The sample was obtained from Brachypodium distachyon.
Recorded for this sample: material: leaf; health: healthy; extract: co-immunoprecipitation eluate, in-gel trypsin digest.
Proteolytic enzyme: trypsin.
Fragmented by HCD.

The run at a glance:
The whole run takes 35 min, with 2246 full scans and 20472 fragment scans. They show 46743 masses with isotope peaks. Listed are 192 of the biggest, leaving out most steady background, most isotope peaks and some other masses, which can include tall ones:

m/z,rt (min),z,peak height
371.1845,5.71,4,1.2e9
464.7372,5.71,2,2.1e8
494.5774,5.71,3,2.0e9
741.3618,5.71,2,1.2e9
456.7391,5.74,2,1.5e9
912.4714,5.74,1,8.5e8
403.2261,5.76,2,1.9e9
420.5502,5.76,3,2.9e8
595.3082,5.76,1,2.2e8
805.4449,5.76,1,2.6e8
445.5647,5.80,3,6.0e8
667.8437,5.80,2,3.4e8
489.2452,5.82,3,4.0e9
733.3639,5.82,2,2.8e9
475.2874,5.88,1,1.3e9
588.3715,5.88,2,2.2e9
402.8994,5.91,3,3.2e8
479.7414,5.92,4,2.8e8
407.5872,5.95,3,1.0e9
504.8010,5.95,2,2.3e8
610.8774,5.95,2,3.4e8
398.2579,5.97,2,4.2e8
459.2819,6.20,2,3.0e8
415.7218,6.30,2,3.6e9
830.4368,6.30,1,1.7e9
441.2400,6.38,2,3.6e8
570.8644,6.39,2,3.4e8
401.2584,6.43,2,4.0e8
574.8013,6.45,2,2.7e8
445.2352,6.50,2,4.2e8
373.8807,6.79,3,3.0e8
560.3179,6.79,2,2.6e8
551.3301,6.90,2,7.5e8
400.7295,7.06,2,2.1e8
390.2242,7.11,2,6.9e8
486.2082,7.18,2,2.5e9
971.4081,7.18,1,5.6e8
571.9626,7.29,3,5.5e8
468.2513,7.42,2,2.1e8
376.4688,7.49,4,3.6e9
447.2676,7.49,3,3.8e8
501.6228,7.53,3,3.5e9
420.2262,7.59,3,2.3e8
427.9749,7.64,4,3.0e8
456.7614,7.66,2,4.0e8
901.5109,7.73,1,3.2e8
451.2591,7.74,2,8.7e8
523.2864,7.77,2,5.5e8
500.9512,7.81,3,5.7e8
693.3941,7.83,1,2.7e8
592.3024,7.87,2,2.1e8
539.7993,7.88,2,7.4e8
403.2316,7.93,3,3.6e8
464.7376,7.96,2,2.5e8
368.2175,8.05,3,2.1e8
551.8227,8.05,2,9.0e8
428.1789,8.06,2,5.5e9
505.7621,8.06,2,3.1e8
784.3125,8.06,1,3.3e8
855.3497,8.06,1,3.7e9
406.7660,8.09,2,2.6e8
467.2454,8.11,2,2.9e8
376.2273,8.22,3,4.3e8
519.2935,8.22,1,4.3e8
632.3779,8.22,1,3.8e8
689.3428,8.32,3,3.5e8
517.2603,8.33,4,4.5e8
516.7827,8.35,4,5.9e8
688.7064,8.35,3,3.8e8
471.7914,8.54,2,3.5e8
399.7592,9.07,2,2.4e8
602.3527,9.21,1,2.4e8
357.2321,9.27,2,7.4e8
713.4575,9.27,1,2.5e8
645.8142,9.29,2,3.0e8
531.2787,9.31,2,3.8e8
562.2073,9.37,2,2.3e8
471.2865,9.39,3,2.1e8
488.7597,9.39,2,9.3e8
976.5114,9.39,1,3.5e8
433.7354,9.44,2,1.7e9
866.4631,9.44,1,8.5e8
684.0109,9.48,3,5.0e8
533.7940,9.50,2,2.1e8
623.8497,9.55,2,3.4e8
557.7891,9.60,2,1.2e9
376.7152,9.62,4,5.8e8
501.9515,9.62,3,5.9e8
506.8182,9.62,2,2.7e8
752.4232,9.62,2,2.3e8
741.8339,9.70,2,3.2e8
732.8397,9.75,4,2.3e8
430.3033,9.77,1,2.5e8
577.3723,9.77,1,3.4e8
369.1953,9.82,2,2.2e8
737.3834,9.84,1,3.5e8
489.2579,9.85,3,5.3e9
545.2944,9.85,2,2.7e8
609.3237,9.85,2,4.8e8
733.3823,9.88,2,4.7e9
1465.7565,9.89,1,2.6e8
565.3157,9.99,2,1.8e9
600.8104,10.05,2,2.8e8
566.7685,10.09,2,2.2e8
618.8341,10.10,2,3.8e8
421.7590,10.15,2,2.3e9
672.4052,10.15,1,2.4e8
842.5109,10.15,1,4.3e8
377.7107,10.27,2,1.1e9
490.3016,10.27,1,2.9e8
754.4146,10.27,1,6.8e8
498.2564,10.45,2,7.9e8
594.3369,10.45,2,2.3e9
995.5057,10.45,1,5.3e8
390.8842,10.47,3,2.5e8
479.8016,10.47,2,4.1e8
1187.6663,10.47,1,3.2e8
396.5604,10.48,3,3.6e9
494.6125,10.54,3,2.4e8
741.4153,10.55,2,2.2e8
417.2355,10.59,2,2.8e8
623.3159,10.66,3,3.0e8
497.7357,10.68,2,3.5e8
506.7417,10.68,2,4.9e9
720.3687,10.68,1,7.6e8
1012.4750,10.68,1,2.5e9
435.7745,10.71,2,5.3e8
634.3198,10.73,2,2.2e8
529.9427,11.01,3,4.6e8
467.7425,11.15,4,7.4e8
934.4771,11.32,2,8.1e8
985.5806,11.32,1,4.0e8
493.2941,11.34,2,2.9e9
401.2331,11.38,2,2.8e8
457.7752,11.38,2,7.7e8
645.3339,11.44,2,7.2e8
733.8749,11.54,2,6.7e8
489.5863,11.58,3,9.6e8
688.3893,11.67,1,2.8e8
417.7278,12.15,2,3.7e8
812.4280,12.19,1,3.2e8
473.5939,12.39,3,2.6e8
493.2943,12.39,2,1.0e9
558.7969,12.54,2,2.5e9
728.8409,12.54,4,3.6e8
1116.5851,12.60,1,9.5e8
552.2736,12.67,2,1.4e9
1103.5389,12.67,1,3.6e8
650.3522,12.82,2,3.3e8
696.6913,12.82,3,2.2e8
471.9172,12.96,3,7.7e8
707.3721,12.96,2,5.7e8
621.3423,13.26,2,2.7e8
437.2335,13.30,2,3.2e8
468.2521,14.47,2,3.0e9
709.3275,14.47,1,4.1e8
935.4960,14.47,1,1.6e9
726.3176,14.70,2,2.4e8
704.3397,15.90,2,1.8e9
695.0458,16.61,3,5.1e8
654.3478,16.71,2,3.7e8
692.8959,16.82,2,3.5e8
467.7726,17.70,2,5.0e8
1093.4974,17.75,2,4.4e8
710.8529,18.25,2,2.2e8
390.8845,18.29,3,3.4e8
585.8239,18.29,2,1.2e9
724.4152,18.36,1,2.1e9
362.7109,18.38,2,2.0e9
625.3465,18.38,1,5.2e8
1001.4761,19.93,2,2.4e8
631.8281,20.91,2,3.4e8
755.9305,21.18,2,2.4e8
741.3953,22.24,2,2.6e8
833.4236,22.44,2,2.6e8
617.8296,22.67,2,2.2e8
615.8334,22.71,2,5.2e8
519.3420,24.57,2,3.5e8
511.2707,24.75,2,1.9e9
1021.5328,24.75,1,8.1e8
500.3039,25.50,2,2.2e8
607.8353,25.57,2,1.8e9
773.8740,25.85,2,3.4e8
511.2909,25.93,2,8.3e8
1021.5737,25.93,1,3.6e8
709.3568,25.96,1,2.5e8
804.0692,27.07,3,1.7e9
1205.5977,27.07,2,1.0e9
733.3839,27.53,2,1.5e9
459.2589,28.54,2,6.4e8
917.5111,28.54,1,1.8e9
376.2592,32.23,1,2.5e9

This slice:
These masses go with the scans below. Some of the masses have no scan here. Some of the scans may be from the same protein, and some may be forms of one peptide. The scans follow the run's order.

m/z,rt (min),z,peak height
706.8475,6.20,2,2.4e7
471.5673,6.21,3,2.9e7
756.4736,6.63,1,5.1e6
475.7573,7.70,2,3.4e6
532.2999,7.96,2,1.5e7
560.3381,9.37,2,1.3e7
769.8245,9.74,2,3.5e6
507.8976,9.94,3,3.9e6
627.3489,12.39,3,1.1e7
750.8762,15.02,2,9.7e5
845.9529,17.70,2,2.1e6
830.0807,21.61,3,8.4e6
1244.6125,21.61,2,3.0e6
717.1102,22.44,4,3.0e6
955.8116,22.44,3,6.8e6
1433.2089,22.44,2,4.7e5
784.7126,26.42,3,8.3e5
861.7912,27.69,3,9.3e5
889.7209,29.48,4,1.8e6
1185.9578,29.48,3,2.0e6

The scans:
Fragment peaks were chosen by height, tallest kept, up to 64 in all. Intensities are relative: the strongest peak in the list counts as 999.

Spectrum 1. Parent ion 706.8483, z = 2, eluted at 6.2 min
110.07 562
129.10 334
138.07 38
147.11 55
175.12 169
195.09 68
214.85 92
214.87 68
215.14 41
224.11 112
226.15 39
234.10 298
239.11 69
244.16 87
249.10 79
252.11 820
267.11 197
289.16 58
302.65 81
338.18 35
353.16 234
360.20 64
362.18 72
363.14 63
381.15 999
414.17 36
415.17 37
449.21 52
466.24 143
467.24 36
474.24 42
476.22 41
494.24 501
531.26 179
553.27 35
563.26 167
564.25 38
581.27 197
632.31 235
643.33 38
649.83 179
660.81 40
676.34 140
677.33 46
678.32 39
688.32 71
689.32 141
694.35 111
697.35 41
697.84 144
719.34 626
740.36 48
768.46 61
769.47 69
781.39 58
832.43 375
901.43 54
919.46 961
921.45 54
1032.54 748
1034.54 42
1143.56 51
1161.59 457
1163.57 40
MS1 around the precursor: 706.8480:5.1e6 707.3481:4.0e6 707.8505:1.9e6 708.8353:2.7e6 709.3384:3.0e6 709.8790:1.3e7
Putative IDs:
1) GGHELSLSTGNAGGR (prob. 0.99)
From: Superoxide dismutase [Cu-Zn] (LOC100831056, I1I9J4)
Peak labels: 110.07 imm H; 175.12 y1; 195.09 int GH; 224.11 a3; 234.10 b3-H2O; 239.11 int HE-CO; 249.10 int HE-H2O; 252.11 b3; 267.11 int HE; 289.16 y3; 353.16 a4; 360.20 y4; 363.14 b4-H2O; 381.15 b4; 466.24 a5; 476.22 b5-H2O; 494.24 b5; 531.26 y6; 553.27 a6; 563.26 b6-H2O; 581.27 b6; 632.31 y7; 649.83 y13^2; 676.34 b7-H2O; 694.35 b7; 697.84 precursor-H2O^2; 719.34 y8; 781.39 b8; 832.43 y9; 919.46 y10; 1032.54 y11; 1161.59 y12

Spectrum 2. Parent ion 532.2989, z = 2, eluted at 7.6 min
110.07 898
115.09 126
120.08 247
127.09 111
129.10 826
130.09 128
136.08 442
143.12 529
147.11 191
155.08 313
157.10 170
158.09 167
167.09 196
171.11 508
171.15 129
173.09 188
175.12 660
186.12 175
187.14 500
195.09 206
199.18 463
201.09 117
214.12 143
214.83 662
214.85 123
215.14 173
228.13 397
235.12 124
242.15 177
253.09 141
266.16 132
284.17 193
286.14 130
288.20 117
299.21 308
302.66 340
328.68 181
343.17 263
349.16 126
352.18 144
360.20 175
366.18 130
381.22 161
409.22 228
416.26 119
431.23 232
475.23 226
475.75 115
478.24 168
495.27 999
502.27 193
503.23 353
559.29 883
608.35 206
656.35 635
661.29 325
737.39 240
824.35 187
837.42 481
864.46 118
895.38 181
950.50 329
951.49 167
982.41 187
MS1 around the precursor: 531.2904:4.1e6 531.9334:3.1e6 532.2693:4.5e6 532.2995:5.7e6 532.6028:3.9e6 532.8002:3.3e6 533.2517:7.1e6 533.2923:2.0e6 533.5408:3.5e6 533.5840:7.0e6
Putative IDs:
1) IGGVEIPNHK (prob. 0.99)
From: 30S ribosomal protein S13, chloroplastic (LOC100833335, I1GP27)
Peak labels: 110.07 imm H; 129.10 y1-H2O; 130.09 y1-NH3; 143.12 a2; 147.11 y1; 171.11 b2; 214.12 int GGV; 228.13 b3; 266.16 y2-H2O; 284.17 y2; 286.14 int GVE; 349.16 int PNH; 360.20 y6-H2O^2; 475.75 y9^2; 478.24 y4-NH3; 495.27 y4; 608.35 y5; 737.39 y6; 950.50 y9

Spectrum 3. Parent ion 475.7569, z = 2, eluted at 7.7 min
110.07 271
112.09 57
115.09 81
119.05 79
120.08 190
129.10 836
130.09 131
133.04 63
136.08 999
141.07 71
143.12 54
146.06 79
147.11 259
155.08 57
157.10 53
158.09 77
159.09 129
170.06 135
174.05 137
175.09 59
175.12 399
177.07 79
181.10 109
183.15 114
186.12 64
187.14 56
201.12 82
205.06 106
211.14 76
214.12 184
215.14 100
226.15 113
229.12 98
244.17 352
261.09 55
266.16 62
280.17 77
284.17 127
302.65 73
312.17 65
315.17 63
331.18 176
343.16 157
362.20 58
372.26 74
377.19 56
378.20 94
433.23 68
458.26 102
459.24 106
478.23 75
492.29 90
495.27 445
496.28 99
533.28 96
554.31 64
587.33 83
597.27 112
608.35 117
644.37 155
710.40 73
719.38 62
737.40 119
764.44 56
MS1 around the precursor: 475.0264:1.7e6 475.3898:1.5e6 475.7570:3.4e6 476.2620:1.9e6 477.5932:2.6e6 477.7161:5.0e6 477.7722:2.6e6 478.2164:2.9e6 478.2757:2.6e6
Compared with scan 2, the neutral mass is about 113.08 Da lighter. Recurring here: that scan's y1, y2, y4, y5 and y6.
Putative IDs:
1) GGVEIPNHK (prob. 0.99)
From: 30S ribosomal protein S13, chloroplastic (LOC100833335, I1GP27)
Peak labels: 110.07 imm H; 129.10 y1-H2O; 130.09 y1-NH3; 147.11 y1; 186.12 a3; 214.12 b3; 266.16 y2-H2O; 284.17 y2; 315.17 a4; 343.16 b4; 495.27 y4; 608.35 y5; 719.38 y6-H2O; 737.40 y6

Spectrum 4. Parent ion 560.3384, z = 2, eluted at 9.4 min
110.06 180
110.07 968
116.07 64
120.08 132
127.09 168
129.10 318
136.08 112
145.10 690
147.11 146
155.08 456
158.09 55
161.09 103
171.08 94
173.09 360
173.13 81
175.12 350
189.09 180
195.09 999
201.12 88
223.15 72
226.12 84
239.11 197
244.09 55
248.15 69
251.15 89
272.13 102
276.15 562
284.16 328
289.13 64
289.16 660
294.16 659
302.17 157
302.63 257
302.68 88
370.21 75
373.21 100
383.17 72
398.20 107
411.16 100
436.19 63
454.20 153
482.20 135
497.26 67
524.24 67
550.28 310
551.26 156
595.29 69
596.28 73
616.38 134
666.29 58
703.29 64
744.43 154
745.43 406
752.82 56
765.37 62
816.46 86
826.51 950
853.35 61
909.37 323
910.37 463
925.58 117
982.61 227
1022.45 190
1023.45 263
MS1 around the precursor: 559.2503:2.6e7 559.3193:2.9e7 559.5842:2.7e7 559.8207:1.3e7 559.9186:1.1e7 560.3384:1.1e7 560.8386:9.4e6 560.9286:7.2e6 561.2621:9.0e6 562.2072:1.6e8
Putative IDs:
1) HGVPIATVAVR (prob. 0.99)
From: NADP-dependent oxidoreductase domain-containing protein (LOC100826498, A0A0Q3PQ32)
Peak labels: 110.07 imm H; 158.09 y1-NH3; 175.12 y1; 195.09 b2; 276.15 b3-H2O; 294.16 b3; 616.38 y6; 826.51 y8; 925.58 y9; 982.61 y10

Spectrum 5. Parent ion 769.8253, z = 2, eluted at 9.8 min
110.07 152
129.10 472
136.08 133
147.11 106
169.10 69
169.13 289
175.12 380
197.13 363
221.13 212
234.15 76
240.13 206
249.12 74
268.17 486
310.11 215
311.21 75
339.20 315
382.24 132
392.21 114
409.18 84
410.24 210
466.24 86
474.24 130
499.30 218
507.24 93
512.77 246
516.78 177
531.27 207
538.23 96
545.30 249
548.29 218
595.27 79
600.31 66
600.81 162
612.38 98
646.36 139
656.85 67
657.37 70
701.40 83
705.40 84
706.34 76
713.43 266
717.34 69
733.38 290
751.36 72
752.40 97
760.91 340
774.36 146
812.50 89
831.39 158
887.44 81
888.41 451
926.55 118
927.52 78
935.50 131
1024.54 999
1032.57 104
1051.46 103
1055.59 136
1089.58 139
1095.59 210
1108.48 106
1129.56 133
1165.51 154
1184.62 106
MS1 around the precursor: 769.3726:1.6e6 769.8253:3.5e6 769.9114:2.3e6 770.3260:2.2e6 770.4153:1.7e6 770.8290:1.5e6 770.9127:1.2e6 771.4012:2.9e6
Putative IDs:
1) GGDGSGGYGGGWGGGGGAR (prob. 0.99)
From: Uncharacterized protein (LOC100837495, I1HWJ1)
Peak labels: 136.08 imm Y; 175.12 y1; 474.24 y6; 531.27 y7; 717.34 y8; 774.36 y9; 831.39 y10; 888.41 y11; 1051.46 y12; 1108.48 y13; 1165.51 y14

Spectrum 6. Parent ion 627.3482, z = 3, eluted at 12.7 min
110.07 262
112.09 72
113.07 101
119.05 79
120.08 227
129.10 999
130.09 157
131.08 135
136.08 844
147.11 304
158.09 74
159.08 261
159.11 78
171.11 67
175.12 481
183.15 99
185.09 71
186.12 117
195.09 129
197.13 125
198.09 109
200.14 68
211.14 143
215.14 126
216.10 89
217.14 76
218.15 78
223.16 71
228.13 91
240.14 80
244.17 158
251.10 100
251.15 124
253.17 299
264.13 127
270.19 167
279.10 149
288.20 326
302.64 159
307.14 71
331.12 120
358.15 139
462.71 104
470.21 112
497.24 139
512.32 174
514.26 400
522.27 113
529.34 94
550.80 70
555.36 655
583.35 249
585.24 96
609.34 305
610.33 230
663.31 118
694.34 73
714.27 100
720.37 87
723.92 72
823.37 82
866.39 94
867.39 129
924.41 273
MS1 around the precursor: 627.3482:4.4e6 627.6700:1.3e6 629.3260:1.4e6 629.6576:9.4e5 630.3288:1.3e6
Putative IDs: not identified

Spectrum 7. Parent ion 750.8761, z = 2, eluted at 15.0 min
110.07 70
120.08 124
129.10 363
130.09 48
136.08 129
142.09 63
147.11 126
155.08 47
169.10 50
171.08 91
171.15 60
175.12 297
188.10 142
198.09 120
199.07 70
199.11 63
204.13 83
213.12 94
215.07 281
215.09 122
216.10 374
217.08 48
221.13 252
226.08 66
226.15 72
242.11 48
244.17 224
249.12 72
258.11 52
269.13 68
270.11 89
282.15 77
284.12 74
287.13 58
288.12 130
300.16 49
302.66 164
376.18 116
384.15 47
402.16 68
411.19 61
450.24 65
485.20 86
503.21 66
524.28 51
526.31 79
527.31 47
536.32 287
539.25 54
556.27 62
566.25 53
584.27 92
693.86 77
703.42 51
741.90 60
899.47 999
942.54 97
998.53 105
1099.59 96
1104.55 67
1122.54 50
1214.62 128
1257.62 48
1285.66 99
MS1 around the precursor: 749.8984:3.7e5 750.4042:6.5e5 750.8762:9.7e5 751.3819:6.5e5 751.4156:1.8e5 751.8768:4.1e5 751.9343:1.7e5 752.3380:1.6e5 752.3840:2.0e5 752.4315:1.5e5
Putative IDs:
1) NTADTVPFEHITR (prob. 0.99)
From: Eukaryotic translation initiation factor 3 subunit K (LOC100831772, I1H8Z1)
Peak labels: 110.07 imm H; 120.08 imm F; 175.12 y1; 188.10 a2; 198.09 b2-H2O; 199.07 b2-NH3; 216.10 b2; 217.08 int DT; 269.13 b3-H2O; 270.11 b3-NH3; 287.13 b3; 288.12 int TAD; 384.15 b4-H2O; 402.16 b4; 450.24 y7^2; 485.20 b5-H2O; 503.21 b5; 526.31 y4; 584.27 b6-H2O; 693.86 y12^2; 899.47 y7; 998.53 y8; 1099.59 y9; 1214.62 y10; 1285.66 y11

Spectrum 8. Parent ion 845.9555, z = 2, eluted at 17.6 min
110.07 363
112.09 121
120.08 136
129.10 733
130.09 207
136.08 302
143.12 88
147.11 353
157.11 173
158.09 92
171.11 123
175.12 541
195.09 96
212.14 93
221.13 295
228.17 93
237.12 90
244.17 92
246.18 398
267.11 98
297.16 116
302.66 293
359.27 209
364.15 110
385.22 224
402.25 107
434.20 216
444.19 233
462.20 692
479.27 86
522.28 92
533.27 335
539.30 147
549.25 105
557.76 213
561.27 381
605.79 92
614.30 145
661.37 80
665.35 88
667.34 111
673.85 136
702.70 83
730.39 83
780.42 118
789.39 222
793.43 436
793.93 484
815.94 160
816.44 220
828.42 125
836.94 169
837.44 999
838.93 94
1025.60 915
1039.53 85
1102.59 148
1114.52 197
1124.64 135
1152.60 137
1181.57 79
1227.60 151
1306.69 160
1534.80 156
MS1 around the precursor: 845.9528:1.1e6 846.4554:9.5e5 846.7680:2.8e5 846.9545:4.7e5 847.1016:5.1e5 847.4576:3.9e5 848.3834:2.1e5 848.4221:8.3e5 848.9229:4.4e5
Putative IDs:
1) RVEYSLQYIHGIGR (prob. 0.99)
From: 30S ribosomal protein S13, chloroplastic (LOC100833335, I1GP27)
Peak labels: 110.07 imm H; 112.09 imm R-NH3; 136.08 imm Y; 157.11 y1-H2O; 158.09 y1-NH3; 175.12 y1; 385.22 b3; 402.25 y4; 522.28 y5-NH3; 539.30 y5; 673.85 b11^2; 730.39 b12^2; 836.94 precursor-H2O^2; 837.44 precursor-NH3^2; 1039.53 b8; 1152.60 b9; 1306.69 y11; 1534.80 y13

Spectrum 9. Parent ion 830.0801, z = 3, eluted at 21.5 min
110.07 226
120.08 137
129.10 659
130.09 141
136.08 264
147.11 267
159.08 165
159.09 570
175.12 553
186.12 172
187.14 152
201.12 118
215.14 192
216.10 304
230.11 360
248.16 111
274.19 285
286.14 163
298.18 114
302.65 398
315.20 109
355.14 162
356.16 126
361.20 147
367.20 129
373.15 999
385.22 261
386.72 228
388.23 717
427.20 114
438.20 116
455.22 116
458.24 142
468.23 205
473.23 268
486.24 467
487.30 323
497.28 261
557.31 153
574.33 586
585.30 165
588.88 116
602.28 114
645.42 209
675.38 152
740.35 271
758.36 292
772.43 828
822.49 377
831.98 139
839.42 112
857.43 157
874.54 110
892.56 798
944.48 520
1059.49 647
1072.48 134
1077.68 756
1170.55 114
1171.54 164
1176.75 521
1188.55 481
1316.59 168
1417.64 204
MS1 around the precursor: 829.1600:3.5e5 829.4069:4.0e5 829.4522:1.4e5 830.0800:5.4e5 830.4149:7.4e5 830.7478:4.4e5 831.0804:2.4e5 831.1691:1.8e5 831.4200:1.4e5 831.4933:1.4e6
Putative IDs:
1) GTSQVEGVVTLTQEDDGPTSVNVR (prob. 0.99)
From: Superoxide dismutase [Cu-Zn] (LOC100831056, I1I9J4)
Peak labels: 159.08 b2; 175.12 y1; 187.14 int TL-CO; 201.12 int VT; 215.14 int TL; 216.10 int SQ; 230.11 int TQ; 274.19 y2; 286.14 int VEG; 356.16 b4-H2O; 386.72 y7^2; 388.23 y3; 455.22 b5-H2O; 473.23 b5; 487.30 y4; 557.31 y5-NH3; 574.33 y5; 602.28 b6; 675.38 y6; 740.35 b8-H2O; 758.36 b8; 772.43 y7; 839.42 b9-H2O; 857.43 b9; 944.48 y9; 1059.49 y10; 1170.55 y11-H2O; 1171.54 y11-NH3; 1188.55 y11; 1316.59 y12; 1417.64 y13

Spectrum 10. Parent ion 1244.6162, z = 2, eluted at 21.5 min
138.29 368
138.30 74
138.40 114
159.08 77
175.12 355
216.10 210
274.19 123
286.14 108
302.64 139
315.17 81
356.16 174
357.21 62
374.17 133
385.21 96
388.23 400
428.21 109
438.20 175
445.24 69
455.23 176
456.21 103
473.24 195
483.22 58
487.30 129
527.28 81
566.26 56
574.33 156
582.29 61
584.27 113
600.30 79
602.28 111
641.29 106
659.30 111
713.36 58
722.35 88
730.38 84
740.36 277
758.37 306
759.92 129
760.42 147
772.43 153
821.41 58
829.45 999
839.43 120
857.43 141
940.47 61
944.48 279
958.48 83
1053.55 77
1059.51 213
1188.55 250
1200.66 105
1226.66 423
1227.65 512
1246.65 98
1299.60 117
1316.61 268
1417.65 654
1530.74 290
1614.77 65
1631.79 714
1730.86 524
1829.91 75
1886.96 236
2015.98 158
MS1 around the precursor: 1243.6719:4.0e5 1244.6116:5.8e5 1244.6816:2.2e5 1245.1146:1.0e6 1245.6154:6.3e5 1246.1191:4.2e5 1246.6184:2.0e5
Same neutral mass as scan 9, in a different charge state and at about the same time. Shared peaks include that scan's y4, y5, y7, y9, y10, y11, y12 and y13.
Putative IDs:
1) GTSQVEGVVTLTQEDDGPTSVNVR (prob. 0.99)
From: Superoxide dismutase [Cu-Zn] (LOC100831056, I1I9J4)
Peak labels: 159.08 b2; 175.12 y1; 216.10 int SQ; 274.19 y2; 286.14 int VEG; 315.17 int SQV; 356.16 b4-H2O; 357.21 int GVVT; 374.17 b4; 385.21 int VEGV; 388.23 y3; 445.24 a5; 455.23 b5-H2O; 456.21 b5-NH3; 473.24 b5; 487.30 y4; 574.33 y5; 584.27 b6-H2O; 602.28 b6; 641.29 b7-H2O; 659.30 b7; 730.38 a8; 740.36 b8-H2O; 758.37 b8; 772.43 y7; 829.45 y8; 839.43 b9-H2O; 857.43 b9; 940.47 b10-H2O; 944.48 y9; 958.48 b10; 1053.55 b11-H2O; 1059.51 y10; 1188.55 y11; 1316.61 y12; 1417.65 y13; 1530.74 y14; 1614.77 y15-NH3; 1631.79 y15; 1730.86 y16; 1829.91 y17; 1886.96 y18; 2015.98 y19

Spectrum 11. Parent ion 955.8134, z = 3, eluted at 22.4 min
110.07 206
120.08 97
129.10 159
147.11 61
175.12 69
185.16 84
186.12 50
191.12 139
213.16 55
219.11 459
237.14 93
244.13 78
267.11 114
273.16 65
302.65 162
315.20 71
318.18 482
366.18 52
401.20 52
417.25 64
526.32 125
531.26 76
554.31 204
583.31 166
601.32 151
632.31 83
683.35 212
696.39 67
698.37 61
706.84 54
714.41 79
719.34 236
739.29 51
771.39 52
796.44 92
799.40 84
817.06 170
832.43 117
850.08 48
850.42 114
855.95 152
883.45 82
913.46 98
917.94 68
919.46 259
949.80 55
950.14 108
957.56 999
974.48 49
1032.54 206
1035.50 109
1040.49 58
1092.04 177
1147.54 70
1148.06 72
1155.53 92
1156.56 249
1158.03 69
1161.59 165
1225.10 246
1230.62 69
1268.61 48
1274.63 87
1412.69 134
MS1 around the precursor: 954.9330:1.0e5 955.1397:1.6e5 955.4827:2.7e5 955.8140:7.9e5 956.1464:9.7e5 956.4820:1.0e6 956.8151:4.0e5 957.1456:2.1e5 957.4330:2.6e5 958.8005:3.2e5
Relative to scan 1, the neutral mass is about 1452.74 Da heavier. Shared peaks include scan 1's y1, y6, y7, y8, y9, y10, y11 and y12.
Putative IDs:
1) AFVVHELEDDLGKGGHELSLSTGNAGGR (prob. 0.99)
From: Superoxide dismutase [Cu-Zn] (LOC100831056, I1I9J4)
Peak labels: 110.07 imm H; 120.08 imm F; 175.12 y1; 186.12 int GK; 191.12 a2; 219.11 b2; 237.14 int VH; 267.11 int HE; 318.18 b3; 366.18 int VHE; 417.25 b4; 526.32 a5; 531.26 y6; 554.31 b5; 632.31 y7; 683.35 b6; 706.84 y15^2; 719.34 y8; 796.44 b7; 799.40 y17^2; 832.43 y9; 850.08 y25^3; 855.95 y18^2; 913.46 y19^2; 919.46 y10; 949.80 precursor-H2O^3; 950.14 precursor-NH3^3; 1032.54 y11; 1035.50 y21^2; 1040.49 b9; 1092.04 y22^2; 1155.53 b10; 1156.56 y23^2; 1161.59 y12; 1225.10 y24^2; 1268.61 b11; 1274.63 y25^2; 1412.69 y15

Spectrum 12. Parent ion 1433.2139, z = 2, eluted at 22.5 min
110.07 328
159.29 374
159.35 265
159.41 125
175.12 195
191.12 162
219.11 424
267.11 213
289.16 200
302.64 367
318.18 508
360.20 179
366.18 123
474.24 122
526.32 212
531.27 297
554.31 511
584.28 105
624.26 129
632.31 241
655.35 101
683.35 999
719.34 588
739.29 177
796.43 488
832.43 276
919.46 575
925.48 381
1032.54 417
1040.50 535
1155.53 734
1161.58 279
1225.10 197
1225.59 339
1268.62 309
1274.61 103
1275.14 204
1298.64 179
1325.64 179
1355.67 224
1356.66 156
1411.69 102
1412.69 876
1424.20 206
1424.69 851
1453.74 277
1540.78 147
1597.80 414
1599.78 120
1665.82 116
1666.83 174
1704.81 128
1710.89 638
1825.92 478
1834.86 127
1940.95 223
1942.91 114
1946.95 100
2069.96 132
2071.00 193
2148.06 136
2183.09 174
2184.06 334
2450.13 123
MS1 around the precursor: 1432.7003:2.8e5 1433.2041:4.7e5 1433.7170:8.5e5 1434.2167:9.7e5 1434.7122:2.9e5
The same neutral mass as scan 11, in a different charge state and at about the same time. The peaks in common include scan 11's y7, y8, y9, y10, y11, y12, y15 and y24^2.
Putative IDs:
1) AFVVHELEDDLGKGGHELSLSTGNAGGR (prob. 0.99)
From: Superoxide dismutase [Cu-Zn] (LOC100831056, I1I9J4)
Peak labels: 110.07 imm H; 175.12 y1; 191.12 a2; 219.11 b2; 267.11 int HE; 289.16 y3; 318.18 b3; 360.20 y4; 366.18 int VHE; 474.24 y5; 526.32 a5; 531.27 y6; 554.31 b5; 632.31 y7; 655.35 a6; 683.35 b6; 719.34 y8; 796.43 b7; 832.43 y9; 919.46 y10; 925.48 b8; 1032.54 y11; 1040.50 b9; 1155.53 b10; 1161.58 y12; 1225.10 y24^2; 1268.62 b11; 1298.64 y13; 1325.64 b12; 1355.67 y14; 1412.69 y15; 1424.20 precursor-H2O^2; 1424.69 precursor-NH3^2; 1453.74 b13; 1540.78 y16; 1597.80 y17; 1710.89 y18; 1825.92 y19; 1940.95 y20; 1946.95 b18; 2183.09 y22

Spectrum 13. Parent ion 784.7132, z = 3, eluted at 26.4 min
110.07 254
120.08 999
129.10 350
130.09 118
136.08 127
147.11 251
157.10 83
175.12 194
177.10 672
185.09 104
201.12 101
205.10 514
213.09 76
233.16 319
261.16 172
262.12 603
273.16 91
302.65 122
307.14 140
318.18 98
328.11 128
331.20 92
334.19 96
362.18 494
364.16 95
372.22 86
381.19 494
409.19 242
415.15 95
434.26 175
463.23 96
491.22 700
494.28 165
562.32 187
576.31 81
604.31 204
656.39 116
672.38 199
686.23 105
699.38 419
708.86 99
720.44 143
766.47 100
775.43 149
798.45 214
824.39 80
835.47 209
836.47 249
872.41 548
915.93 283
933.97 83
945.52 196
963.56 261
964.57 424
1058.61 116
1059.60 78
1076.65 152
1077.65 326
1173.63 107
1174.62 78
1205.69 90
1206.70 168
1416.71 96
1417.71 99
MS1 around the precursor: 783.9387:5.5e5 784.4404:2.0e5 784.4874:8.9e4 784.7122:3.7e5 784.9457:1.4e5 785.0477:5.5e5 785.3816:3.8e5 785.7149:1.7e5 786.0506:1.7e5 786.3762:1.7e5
Putative IDs:
1) GFGFISPDDGGEDLFVHQSSIK (prob. 0.99)
From: Uncharacterized protein (LOC100837495, I1HWJ1)
Peak labels: 110.07 imm H; 120.08 imm F; 129.10 y1-H2O; 130.09 y1-NH3; 147.11 y1; 157.10 int SP-CO; 177.10 a2; 185.09 int SP; 201.12 int IS; 205.10 b2; 213.09 int PD; 233.16 int FI-CO; 261.16 int FI; 262.12 b3; 318.18 int GFI; 328.11 int PDD; 381.19 a4; 409.19 b4; 415.15 int SPDD; 434.26 y4; 562.32 y5; 699.38 y6; 708.86 y13^2; 798.45 y7; 872.41 y16^2; 915.93 y17^2; 945.52 y8; 1173.63 y10; 1416.71 y13; 1417.71 y13 M+1

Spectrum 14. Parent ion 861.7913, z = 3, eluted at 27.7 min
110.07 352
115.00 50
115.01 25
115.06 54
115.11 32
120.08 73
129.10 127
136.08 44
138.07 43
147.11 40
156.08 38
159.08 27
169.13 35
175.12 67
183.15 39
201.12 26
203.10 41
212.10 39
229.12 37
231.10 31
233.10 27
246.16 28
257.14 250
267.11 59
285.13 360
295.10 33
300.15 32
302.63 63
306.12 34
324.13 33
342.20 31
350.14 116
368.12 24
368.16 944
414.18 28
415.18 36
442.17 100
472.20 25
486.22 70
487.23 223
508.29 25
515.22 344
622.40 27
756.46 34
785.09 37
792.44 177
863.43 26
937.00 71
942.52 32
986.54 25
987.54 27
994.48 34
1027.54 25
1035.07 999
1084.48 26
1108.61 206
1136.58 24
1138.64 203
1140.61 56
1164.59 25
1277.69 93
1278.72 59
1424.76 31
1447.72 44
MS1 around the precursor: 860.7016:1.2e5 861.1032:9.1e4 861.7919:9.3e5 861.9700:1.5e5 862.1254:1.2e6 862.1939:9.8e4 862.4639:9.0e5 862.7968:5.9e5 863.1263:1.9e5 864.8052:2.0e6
Putative IDs:
1) TEHFPVGVLRPGWLSDGGAVYLGR (prob. 0.90)
From: Uncharacterized protein (LOC100838952, I1GUK7)
Peak labels: 110.07 imm H; 120.08 imm F; 136.08 imm Y; 175.12 y1; 201.12 int LS; 203.10 a2; 231.10 b2; 257.14 int HF-CO; 267.11 int EH; 285.13 int HF; 350.14 b3-H2O; 368.16 b3; 414.18 int EHF; 487.23 a4; 508.29 y4; 515.22 b4; 622.40 int PVGVLR; 785.09 y22^3; 792.44 y8; 937.00 y18^2; 986.54 y19^2; 994.48 y10; 1035.07 y20^2; 1108.61 y21^2; 1447.72 y14

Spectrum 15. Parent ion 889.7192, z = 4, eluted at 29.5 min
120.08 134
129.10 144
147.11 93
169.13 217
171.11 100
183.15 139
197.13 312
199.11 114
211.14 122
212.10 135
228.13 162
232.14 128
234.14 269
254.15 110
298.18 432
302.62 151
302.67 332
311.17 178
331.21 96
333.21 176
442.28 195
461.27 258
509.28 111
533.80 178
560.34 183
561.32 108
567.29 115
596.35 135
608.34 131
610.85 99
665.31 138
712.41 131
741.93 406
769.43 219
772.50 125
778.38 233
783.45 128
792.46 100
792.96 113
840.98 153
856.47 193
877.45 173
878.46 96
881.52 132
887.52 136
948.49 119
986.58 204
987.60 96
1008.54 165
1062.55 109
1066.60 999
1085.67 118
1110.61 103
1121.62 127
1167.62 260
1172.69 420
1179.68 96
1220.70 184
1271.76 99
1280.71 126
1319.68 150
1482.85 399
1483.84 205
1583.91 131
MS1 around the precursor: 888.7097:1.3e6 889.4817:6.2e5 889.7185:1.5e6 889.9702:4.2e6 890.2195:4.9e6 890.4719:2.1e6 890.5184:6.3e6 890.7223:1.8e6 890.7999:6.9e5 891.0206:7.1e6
Putative IDs:
1) HAGDLGNIVANAEGIAETTIVDSQIPLSGPNAVVGR (prob. 0.90)
From: Superoxide dismutase [Cu-Zn] (LOC100831056, I1I9J4)
Peak labels: 232.14 y2; 331.21 y3; 533.80 y11^2; 567.29 b12^2; 665.31 b7; 712.41 y7; 769.43 y8; 778.38 b8; 856.47 y9; 877.45 b9; 948.49 b10; 1062.55 b11; 1066.60 y11; 1110.61 y22-NH3^2; 1179.68 y12
Probable second peptide in the scan: VPTPNVSVVDLVVQVSK, 2+, precursor 890.52. Ions: 147.11 y1; 197.13 b2; 234.14 y2; 298.18 b3; 333.21 y3; 461.27 y4; 509.28 b5; 560.34 y5; 608.34 b6; 772.50 y7; 887.52 y8; 1008.54 b10; 1085.67 y10; 1121.62 b11; 1172.69 y11; 1220.70 b12; 1271.76 y12; 1482.85 y14; 1583.91 y15

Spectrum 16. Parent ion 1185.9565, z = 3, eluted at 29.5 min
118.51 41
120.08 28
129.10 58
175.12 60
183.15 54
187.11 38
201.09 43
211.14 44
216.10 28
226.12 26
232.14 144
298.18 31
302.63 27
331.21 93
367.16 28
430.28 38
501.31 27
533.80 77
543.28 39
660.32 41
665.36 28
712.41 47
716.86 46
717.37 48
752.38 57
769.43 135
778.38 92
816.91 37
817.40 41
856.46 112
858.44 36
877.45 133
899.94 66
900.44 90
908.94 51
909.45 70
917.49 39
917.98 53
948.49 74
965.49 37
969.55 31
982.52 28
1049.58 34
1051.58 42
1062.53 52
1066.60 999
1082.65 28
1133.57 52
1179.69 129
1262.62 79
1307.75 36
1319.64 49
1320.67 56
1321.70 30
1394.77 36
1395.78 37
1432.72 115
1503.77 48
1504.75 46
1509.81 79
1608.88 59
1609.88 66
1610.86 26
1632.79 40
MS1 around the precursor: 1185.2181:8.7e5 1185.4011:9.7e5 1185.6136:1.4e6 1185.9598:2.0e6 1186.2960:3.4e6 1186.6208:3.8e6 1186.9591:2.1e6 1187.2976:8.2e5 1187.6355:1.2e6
The same neutral mass as scan 15, at another charge and at about the same time. The peaks in common include scan 15's y2, y3, y7, y8, y9, y11, y11^2 and y12.
Putative IDs:
1) HAGDLGNIVANAEGIAETTIVDSQIPLSGPNAVVGR (prob. 0.99)
From: Superoxide dismutase [Cu-Zn] (LOC100831056, I1I9J4)
Peak labels: 175.12 y1; 183.15 int IP-CO; 201.09 int AE; 211.14 int IP; 216.10 int SQ; 232.14 y2; 298.18 int PLS; 331.21 y3; 430.28 y4; 501.31 y5; 533.80 y11^2; 660.32 b14^2; 712.41 y7; 716.86 b15^2; 717.37 b15^2 M+1; 752.38 b16^2; 769.43 y8; 778.38 b8; 816.91 b17^2; 817.40 b17^2 M+1; 856.46 y9; 877.45 b9; 908.94 b19-H2O^2; 909.45 b19-H2O^2 M+1; 948.49 b10; 965.49 b20-H2O^2; 969.55 y10; 1049.58 y11-NH3; 1062.53 b11; 1066.60 y11; 1133.57 b12; 1179.69 y12; 1262.62 b13; 1307.75 y13; 1319.64 b14; 1394.77 y14; 1395.78 y14 M+1; 1432.72 b15; 1503.77 b16; 1509.81 y15; 1608.88 y16; 1609.88 y16 M+1; 1632.79 b17

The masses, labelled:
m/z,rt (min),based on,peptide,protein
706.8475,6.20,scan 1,GGHELSLSTGNAGGR,Superoxide dismutase [Cu-Zn] (I1I9J4)
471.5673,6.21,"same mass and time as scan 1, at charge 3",GGHELSLSTGNAGGR,Superoxide dismutase [Cu-Zn] (I1I9J4)
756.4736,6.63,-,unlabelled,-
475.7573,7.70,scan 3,GGVEIPNHK,"30S ribosomal protein S13, chloroplastic (I1GP27)"
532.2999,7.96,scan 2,IGGVEIPNHK,"30S ribosomal protein S13, chloroplastic (I1GP27)"
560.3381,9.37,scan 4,HGVPIATVAVR,NADP-dependent oxidoreductase domain-containing protein (A0A0Q3PQ32)
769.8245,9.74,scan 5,GGDGSGGYGGGWGGGGGAR,Uncharacterized protein (I1HWJ1)
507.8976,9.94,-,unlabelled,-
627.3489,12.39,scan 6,unlabelled,-
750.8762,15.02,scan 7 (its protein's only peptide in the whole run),NTADTVPFEHITR,Eukaryotic translation initiation factor 3 subunit K (I1H8Z1) (rests on one peptide)
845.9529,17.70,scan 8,RVEYSLQYIHGIGR,"30S ribosomal protein S13, chloroplastic (I1GP27)"
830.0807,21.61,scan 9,GTSQVEGVVTLTQEDDGPTSVNVR,Superoxide dismutase [Cu-Zn] (I1I9J4)
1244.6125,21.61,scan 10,GTSQVEGVVTLTQEDDGPTSVNVR,Superoxide dismutase [Cu-Zn] (I1I9J4)
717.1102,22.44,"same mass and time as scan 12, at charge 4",AFVVHELEDDLGKGGHELSLSTGNAGGR,Superoxide dismutase [Cu-Zn] (I1I9J4)
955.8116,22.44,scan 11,AFVVHELEDDLGKGGHELSLSTGNAGGR,Superoxide dismutase [Cu-Zn] (I1I9J4)
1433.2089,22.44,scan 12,AFVVHELEDDLGKGGHELSLSTGNAGGR,Superoxide dismutase [Cu-Zn] (I1I9J4)
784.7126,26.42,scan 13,GFGFISPDDGGEDLFVHQSSIK,Uncharacterized protein (I1HWJ1)
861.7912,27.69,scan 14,TEHFPVGVLRPGWLSDGGAVYLGR,Uncharacterized protein (I1GUK7)
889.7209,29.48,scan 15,HAGDLGNIVANAEGIAETTIVDSQIPLSGPNAVVGR,Superoxide dismutase [Cu-Zn] (I1I9J4)
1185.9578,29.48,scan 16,HAGDLGNIVANAEGIAETTIVDSQIPLSGPNAVVGR,Superoxide dismutase [Cu-Zn] (I1I9J4)

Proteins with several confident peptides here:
- Scans 1, 9, 10, 11, 12, 15 and 16: 4 peptides of Superoxide dismutase [Cu-Zn] (LOC100831056, I1I9J4). These scans cover residues 61-84 and 130-193 of its 204 residues.
- Scans 2, 3 and 8: 3 peptides of 30S ribosomal protein S13, chloroplastic (LOC100833335, I1GP27). These scans cover residues 49-72 of its 171 residues.
- Scans 5 and 13: 2 peptides of Uncharacterized protein (LOC100837495, I1HWJ1). These scans cover residues 19-40 and 110-128 of its 257 residues.